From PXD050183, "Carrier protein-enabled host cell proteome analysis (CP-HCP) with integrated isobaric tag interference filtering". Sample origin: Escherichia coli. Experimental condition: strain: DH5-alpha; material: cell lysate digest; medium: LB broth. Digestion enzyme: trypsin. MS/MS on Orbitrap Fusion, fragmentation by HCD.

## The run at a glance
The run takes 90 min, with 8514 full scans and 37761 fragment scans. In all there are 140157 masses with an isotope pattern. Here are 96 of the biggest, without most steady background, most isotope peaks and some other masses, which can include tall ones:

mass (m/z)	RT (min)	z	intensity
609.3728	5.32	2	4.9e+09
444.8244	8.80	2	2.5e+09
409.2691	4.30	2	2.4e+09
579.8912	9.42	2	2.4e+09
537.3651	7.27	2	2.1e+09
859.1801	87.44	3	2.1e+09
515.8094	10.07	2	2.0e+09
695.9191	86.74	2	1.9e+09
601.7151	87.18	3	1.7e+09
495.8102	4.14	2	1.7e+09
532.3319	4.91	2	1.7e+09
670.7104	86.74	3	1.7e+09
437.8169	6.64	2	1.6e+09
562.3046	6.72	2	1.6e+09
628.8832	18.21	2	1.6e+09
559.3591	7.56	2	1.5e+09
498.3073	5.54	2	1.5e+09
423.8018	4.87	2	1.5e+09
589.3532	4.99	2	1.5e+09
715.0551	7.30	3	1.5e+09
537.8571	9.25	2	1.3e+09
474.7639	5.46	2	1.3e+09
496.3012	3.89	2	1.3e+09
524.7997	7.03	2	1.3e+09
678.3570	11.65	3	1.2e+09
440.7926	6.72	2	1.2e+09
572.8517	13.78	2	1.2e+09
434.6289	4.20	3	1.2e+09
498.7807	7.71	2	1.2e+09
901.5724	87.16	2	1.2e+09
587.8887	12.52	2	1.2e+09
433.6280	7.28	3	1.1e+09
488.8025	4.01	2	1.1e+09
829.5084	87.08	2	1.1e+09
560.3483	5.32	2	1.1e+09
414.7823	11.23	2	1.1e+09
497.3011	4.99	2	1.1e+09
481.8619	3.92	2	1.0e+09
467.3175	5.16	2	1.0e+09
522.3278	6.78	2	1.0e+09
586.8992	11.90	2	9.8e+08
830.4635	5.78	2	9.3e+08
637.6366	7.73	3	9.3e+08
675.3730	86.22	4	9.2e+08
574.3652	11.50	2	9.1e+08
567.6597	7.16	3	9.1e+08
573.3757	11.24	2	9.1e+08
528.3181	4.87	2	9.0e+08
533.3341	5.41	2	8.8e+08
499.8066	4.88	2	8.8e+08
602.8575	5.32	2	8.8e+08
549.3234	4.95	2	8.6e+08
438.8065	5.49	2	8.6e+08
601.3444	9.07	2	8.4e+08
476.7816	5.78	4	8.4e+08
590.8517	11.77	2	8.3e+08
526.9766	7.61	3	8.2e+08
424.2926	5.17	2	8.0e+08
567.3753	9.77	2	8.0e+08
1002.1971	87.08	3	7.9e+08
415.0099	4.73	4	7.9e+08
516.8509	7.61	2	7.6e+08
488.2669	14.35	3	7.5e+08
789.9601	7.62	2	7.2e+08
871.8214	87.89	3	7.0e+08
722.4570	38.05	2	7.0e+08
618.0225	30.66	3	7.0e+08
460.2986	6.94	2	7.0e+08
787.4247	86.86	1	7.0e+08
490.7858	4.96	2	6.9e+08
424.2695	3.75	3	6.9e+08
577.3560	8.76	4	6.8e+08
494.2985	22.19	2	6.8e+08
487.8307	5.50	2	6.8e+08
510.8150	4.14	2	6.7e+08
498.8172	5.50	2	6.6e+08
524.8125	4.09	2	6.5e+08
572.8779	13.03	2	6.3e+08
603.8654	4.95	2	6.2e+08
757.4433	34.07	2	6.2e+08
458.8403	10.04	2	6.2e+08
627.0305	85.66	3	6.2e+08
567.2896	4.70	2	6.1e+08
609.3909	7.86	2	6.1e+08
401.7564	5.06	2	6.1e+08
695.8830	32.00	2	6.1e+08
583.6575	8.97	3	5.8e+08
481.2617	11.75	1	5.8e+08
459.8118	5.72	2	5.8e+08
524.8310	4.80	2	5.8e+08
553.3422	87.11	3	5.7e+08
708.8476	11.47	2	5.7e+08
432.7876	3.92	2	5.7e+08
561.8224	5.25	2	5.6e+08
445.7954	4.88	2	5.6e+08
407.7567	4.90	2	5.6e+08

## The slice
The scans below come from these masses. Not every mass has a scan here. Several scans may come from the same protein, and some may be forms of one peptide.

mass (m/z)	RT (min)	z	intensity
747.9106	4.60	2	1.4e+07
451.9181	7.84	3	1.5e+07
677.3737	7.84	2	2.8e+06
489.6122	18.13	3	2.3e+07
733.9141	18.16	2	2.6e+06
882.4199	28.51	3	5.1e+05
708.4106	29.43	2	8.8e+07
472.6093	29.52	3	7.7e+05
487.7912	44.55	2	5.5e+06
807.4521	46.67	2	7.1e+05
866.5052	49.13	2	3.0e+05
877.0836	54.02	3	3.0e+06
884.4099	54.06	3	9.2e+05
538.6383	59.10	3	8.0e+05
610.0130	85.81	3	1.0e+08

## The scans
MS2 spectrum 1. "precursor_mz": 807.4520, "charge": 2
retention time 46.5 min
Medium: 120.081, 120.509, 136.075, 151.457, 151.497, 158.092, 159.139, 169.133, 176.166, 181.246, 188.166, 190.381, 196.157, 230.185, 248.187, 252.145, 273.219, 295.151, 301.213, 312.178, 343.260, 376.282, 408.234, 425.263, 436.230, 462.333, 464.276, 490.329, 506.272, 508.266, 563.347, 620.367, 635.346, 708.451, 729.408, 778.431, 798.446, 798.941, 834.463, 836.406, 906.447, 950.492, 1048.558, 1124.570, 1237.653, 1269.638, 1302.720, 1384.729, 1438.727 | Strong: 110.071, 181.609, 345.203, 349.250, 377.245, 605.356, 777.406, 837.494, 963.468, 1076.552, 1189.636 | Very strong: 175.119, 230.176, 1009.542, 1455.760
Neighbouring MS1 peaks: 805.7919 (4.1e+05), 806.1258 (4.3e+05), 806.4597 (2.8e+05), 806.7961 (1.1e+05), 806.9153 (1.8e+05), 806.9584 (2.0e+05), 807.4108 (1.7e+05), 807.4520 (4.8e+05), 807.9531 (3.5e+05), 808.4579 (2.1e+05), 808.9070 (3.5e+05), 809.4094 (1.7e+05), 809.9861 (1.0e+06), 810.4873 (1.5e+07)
Assignments: 175.119 = y1+ +R; 312.178 = y2+ +H; 425.263 = y3+ +L; 708.451 = y6+ +GIL; 837.494 = y7+ +E; 1009.542 = y9+ +GD; 1124.570 = y10+ +D; 1237.653 = y11+ +I; 377.245 = b1+ +(+229.16)-F; 490.329 = b2+ +I; 605.356 = b3+ +D; 777.406 = b5+ +GD; 906.447 = b6+ +E; 963.468 = b7+ +G; 1076.552 = b8+ +I; 1189.636 = b9+ +L; 1302.720 = b10+ +L; 158.092 = y1-NH3+; 295.151 = y2-NH3+; 408.234 = y3-NH3+; 349.250 = a1+; 462.333 = a2+; 1048.558 = a8+; 798.446 = p-H2O++; 798.941 = p-NH3++; 110.071 = imm(H); 120.081 = imm(F)
Best candidate: (+229.16)-FIDGDEGILLHR (confident, 99%)
From: Citrate synthase (gltA, P0ABH7)

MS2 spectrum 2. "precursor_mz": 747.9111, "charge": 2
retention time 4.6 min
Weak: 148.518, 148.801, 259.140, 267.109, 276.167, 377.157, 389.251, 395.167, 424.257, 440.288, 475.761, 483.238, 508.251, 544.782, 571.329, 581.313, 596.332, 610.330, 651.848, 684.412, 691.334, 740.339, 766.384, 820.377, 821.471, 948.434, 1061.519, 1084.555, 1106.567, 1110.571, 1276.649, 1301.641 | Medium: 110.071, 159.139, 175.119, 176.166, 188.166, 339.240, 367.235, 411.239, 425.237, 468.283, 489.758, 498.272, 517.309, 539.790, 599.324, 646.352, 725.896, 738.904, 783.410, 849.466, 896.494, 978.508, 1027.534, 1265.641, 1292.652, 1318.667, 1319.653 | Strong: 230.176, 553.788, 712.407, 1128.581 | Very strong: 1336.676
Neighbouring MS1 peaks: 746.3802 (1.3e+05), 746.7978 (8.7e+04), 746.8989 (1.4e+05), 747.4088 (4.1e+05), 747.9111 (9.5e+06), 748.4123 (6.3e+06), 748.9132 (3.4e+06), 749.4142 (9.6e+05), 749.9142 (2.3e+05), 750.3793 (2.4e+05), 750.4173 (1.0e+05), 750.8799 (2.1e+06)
Assignments: 175.119 = y1+ +R; 276.167 = y2+ +T; 389.251 = y3+ +I; 517.309 = y4+ +Q; 646.352 = y5+ +E; 783.410 = y6+ +H; 896.494 = y7+ +I; 1027.534 = y8+ +M; 1128.581 = y9+ +T; 367.235 = b1+ +(+229.16)-H; 468.283 = b2+ +T; 599.324 = b3+ +M; 712.407 = b4+ +I; 849.466 = b5+ +H; 425.237 = b5++; 978.508 = b6+ +E; 489.758 = b6++; 1106.567 = b7+ +Q; 553.788 = b7++; 610.330 = b8++ +I; 259.140 = y2-NH3+; 766.384 = y6-NH3+; 1110.571 = y9-H2O+; 581.313 = b3-H2O+; 544.782 = b7-H2O++; 651.848 = b9-H2O++; 339.240 = a1+; 440.288 = a2+; 571.329 = a3+; 684.412 = a4+; 821.471 = a5+; 738.904 = p-H2O++; 267.109 = internal HE; 377.157 = internal HEQ-H2O; 395.167 = internal HEQ; 483.238 = internal TMIH; 508.251 = internal IHEQ; 110.071 = imm(H)
Best candidate: (+229.16)-HTMIHEQITR (confident, 99%)
From: Citrate synthase (gltA, P0ABH7)

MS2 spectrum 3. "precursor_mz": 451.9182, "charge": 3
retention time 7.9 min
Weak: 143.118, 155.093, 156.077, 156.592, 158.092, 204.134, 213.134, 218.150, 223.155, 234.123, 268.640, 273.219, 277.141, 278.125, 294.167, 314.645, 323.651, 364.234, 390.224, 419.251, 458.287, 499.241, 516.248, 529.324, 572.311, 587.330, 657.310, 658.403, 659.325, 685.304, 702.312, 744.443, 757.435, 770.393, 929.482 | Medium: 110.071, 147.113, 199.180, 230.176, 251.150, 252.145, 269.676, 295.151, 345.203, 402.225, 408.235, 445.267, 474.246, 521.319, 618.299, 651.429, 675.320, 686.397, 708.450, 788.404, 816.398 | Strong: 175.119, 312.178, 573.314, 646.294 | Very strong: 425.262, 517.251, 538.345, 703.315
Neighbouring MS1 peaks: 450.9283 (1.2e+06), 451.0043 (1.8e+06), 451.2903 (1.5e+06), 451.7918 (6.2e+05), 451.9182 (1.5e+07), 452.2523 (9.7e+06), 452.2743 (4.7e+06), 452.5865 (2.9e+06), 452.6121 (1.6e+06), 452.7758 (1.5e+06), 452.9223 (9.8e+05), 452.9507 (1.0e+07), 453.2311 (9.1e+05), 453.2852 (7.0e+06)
Against scan 1, the neutral mass is about 260.16 Da lighter. Recurring here: that scan's y1+, y2+, y3+ and y6+. Shifted by that mass: scan 1's b6+ to 646.294 (b4+ here), b7+ to 703.315 (b5+ here), b8+ to 816.398 (b6+ here), b9+ to 929.482 (b7+ here).
Assignments: 175.119 = y1+ +R; 312.178 = y2+ +H; 156.592 = y2++; 425.262 = y3+ +L; 213.134 = y3++; 538.345 = y4+ +L; 269.676 = y4++; 651.429 = y5+ +I; 708.450 = y6+ +G; 419.251 = y7++ +E; 646.294 = b4+; 703.315 = b5+ +G; 816.398 = b6+ +I; 929.482 = b7+ +L; 158.092 = y1-NH3+; 294.167 = y2-H2O+; 295.151 = y2-NH3+; 408.235 = y3-NH3+; 521.319 = y4-NH3+; 685.304 = b5-H2O+; 788.404 = a6+; 223.155 = internal LH-CO; 251.150 = internal LH; 364.234 = internal LLH; 110.071 = imm(H)
Best candidate: (+229.16)-DGDEGILLHR (confident, 99%)
From: Citrate synthase (gltA, P0ABH7)

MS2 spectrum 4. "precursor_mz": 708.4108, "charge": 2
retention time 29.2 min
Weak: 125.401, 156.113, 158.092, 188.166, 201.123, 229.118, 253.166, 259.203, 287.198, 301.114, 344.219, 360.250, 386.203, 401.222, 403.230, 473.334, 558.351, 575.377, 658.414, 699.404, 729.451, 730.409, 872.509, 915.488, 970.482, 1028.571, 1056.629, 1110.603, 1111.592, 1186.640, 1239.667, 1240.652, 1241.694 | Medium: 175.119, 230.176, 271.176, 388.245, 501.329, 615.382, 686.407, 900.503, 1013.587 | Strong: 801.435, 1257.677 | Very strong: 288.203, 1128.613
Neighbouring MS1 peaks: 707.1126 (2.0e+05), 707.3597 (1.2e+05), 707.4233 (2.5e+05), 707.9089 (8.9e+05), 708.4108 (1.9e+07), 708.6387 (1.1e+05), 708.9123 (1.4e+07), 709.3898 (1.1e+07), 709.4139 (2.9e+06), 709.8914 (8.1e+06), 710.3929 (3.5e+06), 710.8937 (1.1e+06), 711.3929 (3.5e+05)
Assignments: 175.119 = y1+ +R; 288.203 = y2+ +I; 403.230 = y3+ +D; 615.382 = y5+ +VI; 730.409 = y6+ +D; 915.488 = y8+ +GQ; 1028.571 = y9+ +L; 388.245 = b2+ +(+229.16)-GT; 501.329 = b3+ +L; 558.351 = b4+ +G; 686.407 = b5+ +Q; 801.435 = b6+ +D; 900.503 = b7+ +V; 1013.587 = b8+ +I; 1128.613 = b9+ +D; 1241.694 = b10+ +I; 158.092 = y1-NH3+; 271.176 = y2-NH3+; 386.203 = y3-NH3+; 1110.603 = b9-H2O+; 1111.592 = b9-NH3+; 360.250 = a2+; 473.334 = a3+; 658.414 = a5+; 872.509 = a7+; 699.404 = p-H2O++; 201.123 = internal ID-CO; 229.118 = internal ID; 301.114 = internal GQD
Best candidate: (+229.16)-GTLGQDVIDIR (confident, 99%)
From: Citrate synthase (gltA, P0ABH7)

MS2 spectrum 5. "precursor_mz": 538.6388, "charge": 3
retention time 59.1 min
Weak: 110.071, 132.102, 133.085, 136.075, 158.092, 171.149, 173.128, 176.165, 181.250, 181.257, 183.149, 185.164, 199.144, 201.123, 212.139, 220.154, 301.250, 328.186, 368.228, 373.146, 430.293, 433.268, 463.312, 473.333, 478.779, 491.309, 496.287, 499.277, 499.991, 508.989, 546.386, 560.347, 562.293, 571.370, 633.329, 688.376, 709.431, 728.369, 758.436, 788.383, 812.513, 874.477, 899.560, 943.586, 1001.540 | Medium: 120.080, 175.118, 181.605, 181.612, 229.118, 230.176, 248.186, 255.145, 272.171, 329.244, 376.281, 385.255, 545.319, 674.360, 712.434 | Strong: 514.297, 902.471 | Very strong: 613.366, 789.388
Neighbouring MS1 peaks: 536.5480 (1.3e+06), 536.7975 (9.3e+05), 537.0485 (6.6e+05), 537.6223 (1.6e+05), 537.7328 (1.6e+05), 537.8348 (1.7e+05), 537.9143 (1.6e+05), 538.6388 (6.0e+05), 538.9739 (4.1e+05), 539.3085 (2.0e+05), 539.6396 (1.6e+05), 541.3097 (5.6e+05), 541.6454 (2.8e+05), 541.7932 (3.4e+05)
Assignments: 175.118 = y1+ +R; 272.171 = y2+ +P; 385.255 = y3+ +I; 514.297 = y4+ +E; 613.366 = y5+ +V; 712.434 = y6+ +V; 329.244 = b1+ +(+229.16)-V; 430.293 = b2+ +T; 545.319 = b3+ +D; 674.360 = b4+ +E; 789.388 = b5+ +D; 902.471 = b6+ +L; 1001.540 = b7+ +V; 158.092 = y1-NH3+; 255.145 = y2-NH3+; 368.228 = y3-NH3+; 496.287 = y4-H2O+; 301.250 = a1+; 874.477 = a6+; 171.149 = internal VV-CO; 199.144 = internal VV; 201.123 = internal DL-CO; 229.118 = internal DL; 328.186 = internal DLV
Best candidate: (+229.16)-VTDEDLVVEIPR (confident, 99%)
From: 2Fe-2S ferredoxin (fdx, P0A9R5)

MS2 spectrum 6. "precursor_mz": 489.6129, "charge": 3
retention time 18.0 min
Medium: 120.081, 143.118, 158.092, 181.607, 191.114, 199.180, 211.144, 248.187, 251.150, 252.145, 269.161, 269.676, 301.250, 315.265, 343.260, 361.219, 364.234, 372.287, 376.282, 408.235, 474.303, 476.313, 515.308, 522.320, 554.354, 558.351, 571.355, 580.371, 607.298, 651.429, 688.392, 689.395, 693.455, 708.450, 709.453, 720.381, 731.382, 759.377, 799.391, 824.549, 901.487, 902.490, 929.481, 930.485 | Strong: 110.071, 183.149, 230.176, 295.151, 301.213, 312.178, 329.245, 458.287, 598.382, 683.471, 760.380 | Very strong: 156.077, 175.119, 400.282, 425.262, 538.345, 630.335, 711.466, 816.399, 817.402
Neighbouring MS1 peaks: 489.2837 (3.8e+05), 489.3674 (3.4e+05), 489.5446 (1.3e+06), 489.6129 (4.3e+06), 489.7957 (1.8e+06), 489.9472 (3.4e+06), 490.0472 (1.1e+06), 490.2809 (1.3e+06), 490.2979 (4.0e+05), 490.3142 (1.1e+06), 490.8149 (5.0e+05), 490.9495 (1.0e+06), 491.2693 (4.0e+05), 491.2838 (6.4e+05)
Against scan 3, the neutral mass is about 113.08 Da heavier. The peaks in common include that scan's y1+, y2+, y3+, y4+, y4++, y5+ and y6+. Moved by the same mass: scan 3's b4+ to 759.377 (b5+ here), b5+ to 816.399 (b6+ here), b6+ to 929.481 (b7+ here).
Assignments: 175.119 = y1+ +R; 312.178 = y2+ +H; 425.262 = y3+ +L; 538.345 = y4+ +L; 269.676 = y4++; 651.429 = y5+ +I; 708.450 = y6+ +G; 343.260 = b1+ +(+229.16)-I; 458.287 = b2+ +D; 515.308 = b3+ +G; 630.335 = b4+ +D; 759.377 = b5+ +E; 816.399 = b6+ +G; 929.481 = b7+ +I; 158.092 = y1-NH3+; 295.151 = y2-NH3+; 408.235 = y3-NH3+; 315.265 = a1+; 731.382 = a5+; 901.487 = a7+; 251.150 = internal LH; 364.234 = internal LLH; 110.071 = imm(H)
Best candidate: (+229.16)-IDGDEGILLHR (confident, 99%)
From: Citrate synthase (gltA, P0ABH7)

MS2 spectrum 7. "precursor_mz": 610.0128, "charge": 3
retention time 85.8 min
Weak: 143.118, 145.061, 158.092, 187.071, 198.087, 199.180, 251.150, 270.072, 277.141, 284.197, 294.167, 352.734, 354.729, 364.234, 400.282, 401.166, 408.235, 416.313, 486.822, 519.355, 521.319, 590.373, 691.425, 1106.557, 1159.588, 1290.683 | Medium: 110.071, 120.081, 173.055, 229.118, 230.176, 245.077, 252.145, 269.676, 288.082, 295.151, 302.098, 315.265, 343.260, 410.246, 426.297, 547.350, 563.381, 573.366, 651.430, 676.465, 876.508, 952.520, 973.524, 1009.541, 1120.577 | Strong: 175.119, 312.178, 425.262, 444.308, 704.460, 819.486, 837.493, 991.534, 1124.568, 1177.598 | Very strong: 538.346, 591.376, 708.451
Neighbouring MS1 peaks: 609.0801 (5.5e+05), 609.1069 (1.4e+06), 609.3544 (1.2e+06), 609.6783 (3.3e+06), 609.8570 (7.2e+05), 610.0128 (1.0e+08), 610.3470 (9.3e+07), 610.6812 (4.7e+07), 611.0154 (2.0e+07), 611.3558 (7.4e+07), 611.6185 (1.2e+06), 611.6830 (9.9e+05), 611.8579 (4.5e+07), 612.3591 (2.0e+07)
Against scan 1, this peptide measures about 214.13 Da heavier. Recurring here: scan 1's y1+, y2+, y3+, y6+, y7+, y9+ and y10+. Shifted by that mass: scan 1's b2+ to 704.460 (b4+ here), b3+ to 819.486 (b5+ here), b5+ to 991.534 (b7+ here), b6+ to 1120.577 (b8+ here), b7+ to 1177.598 (b9+ here).
Assignments: 175.119 = y1+ +R; 312.178 = y2+ +H; 425.262 = y3+ +L; 538.346 = y4+ +L; 269.676 = y4++; 651.430 = y5+ +I; 708.451 = y6+ +G; 354.729 = y6++; 837.493 = y7+ +E; 952.520 = y8+ +D; 1009.541 = y9+ +G; 1124.568 = y10+ +D; 704.460 = b4+; 819.486 = b5+ +D; 876.508 = b6+ +G; 991.534 = b7+ +D; 1120.577 = b8+ +E; 1177.598 = b9+ +G; 1290.683 = b10+ +I; 158.092 = y1-NH3+; 294.167 = y2-H2O+; 295.151 = y2-NH3+; 408.235 = y3-NH3+; 521.319 = y4-NH3+; 691.425 = y6-NH3+; 410.246 = y7-H2O++; 1106.557 = y10-H2O+; 973.524 = b7-H2O+; 1159.588 = b9-H2O+; 145.061 = internal DG-CO; 173.055 = internal DG; 187.071 = internal EG; 229.118 = internal ID; 245.077 = internal DE; 251.150 = internal LH; 284.197 = internal GIL; 288.082 = internal DGD; 302.098 = internal GDE; 364.234 = internal LLH; 401.166 = internal IDGD; 110.071 = imm(H); 120.081 = imm(F)
Best candidate: (+229.16)-ITFIDGDEGILLHR (confident, 99%)
From: Citrate synthase (gltA, P0ABH7)

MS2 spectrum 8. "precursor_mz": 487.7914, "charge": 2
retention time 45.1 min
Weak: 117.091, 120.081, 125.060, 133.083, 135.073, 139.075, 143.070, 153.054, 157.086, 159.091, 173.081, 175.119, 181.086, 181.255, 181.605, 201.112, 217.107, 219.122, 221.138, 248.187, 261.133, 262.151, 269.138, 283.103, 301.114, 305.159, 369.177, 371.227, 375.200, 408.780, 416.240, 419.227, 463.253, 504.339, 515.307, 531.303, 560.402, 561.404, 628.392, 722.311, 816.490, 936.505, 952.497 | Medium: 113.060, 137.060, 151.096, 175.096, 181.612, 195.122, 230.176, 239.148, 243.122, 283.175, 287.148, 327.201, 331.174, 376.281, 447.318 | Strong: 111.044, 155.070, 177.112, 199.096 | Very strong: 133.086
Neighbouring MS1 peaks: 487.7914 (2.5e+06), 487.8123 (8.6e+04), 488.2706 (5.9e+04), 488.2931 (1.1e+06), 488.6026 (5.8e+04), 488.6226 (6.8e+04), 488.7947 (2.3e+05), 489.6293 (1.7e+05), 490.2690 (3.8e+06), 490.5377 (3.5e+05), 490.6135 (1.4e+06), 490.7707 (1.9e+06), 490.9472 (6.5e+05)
Assignments: none
Best candidate: none found

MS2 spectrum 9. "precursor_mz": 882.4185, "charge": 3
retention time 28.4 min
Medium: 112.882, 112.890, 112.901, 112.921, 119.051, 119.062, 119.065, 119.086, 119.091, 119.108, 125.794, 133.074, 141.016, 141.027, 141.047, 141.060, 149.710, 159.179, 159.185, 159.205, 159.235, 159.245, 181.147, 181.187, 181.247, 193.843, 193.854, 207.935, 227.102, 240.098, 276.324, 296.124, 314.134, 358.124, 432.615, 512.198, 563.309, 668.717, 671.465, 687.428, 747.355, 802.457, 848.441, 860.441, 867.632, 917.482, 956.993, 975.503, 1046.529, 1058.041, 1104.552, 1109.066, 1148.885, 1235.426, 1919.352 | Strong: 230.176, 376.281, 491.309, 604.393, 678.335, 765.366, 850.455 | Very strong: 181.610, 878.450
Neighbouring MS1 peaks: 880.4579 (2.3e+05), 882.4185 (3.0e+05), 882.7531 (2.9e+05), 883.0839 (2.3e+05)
Assignments: 376.281 = y1+ +K(+229.16); 491.309 = y2+ +D; 604.393 = y3+ +L; 563.309 = b3+ +(+229.16)-EGF; 678.335 = b4+ +D; 765.366 = b5+ +S; 878.450 = b6+ +L; 975.503 = b7+ +P; 1104.552 = b8+ +E; 687.428 = y4-CH4SO+; 802.457 = y5-CH4SO+; 848.441 = y5-H2O+; 917.482 = y6-CH4SO+; 1046.529 = y7-CH4SO+; 747.355 = b5-H2O+; 860.441 = b6-H2O+; 850.455 = a6+
Best candidate: (+229.16)-EGFDSLPESSEQEDDM(+15.99)LDK(+229.16) (confident, 99%)
From: 2Fe-2S ferredoxin (fdx, P0A9R5)

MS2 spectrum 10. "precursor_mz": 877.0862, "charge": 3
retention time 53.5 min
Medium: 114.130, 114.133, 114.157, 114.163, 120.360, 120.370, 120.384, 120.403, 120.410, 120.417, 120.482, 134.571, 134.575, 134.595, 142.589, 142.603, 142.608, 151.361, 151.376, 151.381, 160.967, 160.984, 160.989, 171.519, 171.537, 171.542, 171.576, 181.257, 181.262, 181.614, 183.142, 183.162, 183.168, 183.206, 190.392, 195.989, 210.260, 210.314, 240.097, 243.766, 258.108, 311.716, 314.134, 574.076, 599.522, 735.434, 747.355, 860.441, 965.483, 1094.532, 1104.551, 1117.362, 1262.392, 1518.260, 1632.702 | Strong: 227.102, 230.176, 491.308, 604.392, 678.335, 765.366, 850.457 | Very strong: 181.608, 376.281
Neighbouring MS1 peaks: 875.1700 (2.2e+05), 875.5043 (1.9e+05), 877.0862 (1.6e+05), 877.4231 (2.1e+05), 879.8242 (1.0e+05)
Compared with scan 9, this peptide measures about 16.00 Da lighter. Recurring here: that scan's b4+, b5+, b8+, y1+, y2+ and y3+.
Assignments: 376.281 = y1+ +K(+229.16); 491.308 = y2+ +D; 604.392 = y3+ +L; 735.434 = y4+ +M; 850.457 = y5+ +D; 965.483 = y6+ +D; 1094.532 = y7+ +E; 678.335 = b4+; 765.366 = b5+ +S; 1104.551 = b8+ +LPE; 747.355 = b5-H2O+; 860.441 = b6-H2O+
Best candidate: (+229.16)-EGFDSLPESSEQEDDMLDK(+229.16) (confident, 99%)
From: 2Fe-2S ferredoxin (fdx, P0A9R5)

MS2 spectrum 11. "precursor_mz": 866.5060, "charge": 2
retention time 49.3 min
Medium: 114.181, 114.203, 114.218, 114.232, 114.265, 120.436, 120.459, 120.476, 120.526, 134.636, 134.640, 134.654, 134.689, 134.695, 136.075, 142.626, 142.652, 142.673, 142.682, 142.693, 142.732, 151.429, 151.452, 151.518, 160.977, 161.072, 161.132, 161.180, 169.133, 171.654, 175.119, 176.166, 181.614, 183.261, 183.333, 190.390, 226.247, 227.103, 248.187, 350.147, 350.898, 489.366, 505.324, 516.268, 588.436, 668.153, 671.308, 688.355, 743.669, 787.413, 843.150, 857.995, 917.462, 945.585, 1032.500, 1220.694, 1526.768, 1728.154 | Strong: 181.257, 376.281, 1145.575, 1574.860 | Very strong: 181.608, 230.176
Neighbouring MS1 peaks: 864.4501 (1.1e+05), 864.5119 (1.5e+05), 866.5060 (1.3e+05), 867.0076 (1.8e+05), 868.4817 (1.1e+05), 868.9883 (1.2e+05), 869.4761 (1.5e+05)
Assignments: 376.281 = y1+ +K(+229.16); 489.366 = y2+ +L; 588.436 = y3+ +V; 945.585 = y6+ +ELD; 516.268 = b3+ +(+229.16)-NGD; 688.355 = b5+ +TA; 857.995 = p-NH3++
Best candidate: (+229.16)-NGDTAVELDVLK(+229.16) (fairly confident, 85%) / something unlisted (doubtful, 15%)
From: Citrate synthase (gltA, P0ABH7)

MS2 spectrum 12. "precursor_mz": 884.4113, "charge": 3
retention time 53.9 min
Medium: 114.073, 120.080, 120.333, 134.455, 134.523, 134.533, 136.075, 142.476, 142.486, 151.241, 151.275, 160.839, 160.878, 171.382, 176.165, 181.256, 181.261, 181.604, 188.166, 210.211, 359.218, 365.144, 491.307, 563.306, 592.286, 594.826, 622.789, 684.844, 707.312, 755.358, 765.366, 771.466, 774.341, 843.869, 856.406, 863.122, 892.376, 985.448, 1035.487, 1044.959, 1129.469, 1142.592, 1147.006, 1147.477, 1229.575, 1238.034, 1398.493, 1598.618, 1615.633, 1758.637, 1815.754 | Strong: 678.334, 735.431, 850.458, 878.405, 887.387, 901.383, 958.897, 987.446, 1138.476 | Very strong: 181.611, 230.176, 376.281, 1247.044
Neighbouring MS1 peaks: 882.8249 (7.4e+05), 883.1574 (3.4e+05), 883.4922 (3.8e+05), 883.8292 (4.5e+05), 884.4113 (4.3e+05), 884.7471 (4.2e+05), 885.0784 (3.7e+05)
Relative to scan 10, the neutral mass is about 21.98 Da heavier. Shared peaks include scan 10's b4+, b5+, y1+, y2+, y4+ and y5+.
Assignments: 376.281 = y1+ +K(+229.16); 491.307 = y2+ +D; 735.431 = y4+ +ML; 850.458 = y5+ +D; 622.789 = y8++ +QED(+21.98); 774.341 = y11++ +SSE; 887.387 = y13++ +PE; 987.446 = y15++ +SL; 1044.959 = y16++ +D; 1147.006 = y18++ +GF; 359.218 = b1+ +(+229.16)-E; 563.306 = b3+ +GF; 678.334 = b4+ +D; 765.366 = b5+ +S; 1138.476 = y18-NH3++; 878.405 = p-H2O+++; 120.080 = imm(F)
Best candidate: (+229.16)-EGFDSLPESSEQEDDMLDK(+229.16), carrying a sodium ion in place of a proton (+21.982 Da) at an undetermined site (fairly confident, 90%)
From: 2Fe-2S ferredoxin (fdx, P0A9R5)

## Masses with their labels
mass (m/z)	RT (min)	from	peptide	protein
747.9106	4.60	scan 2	(+229.16)-HTMIHEQITR	gltA
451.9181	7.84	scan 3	(+229.16)-DGDEGILLHR	gltA
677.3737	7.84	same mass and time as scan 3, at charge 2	(+229.16)-DGDEGILLHR	gltA
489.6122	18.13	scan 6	(+229.16)-IDGDEGILLHR	gltA
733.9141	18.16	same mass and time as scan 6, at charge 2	(+229.16)-IDGDEGILLHR	gltA
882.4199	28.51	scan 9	(+229.16)-EGFDSLPESSEQEDDM(+15.99)LDK(+229.16)	fdx
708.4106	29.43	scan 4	(+229.16)-GTLGQDVIDIR	gltA
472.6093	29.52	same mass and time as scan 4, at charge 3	(+229.16)-GTLGQDVIDIR	gltA
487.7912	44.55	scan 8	no label	-
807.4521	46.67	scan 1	(+229.16)-FIDGDEGILLHR	gltA
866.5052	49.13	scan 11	(+229.16)-NGDTAVELDVLK(+229.16)	gltA
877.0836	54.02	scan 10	(+229.16)-EGFDSLPESSEQEDDMLDK(+229.16)	fdx
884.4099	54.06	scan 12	(+229.16)-EGFDSLPESSEQEDDMLDK(+229.16) with a sodium ion in place of a proton (+21.982 Da) (unlocalised)	fdx
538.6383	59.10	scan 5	(+229.16)-VTDEDLVVEIPR	fdx
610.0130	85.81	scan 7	(+229.16)-ITFIDGDEGILLHR	gltA

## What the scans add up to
- Scans 1, 2, 3, 4, 6, 7 and 11: 7 peptides of Citrate synthase (gltA, P0ABH7). These scans cover residues 11-33, 57-70 and 111-120 of its 427 residues.
- Scans 5, 9, 10 and 12: 2 peptides of 2Fe-2S ferredoxin (fdx, P0A9R5). These scans cover residues 57-75 and 91-102 of its 111 residues.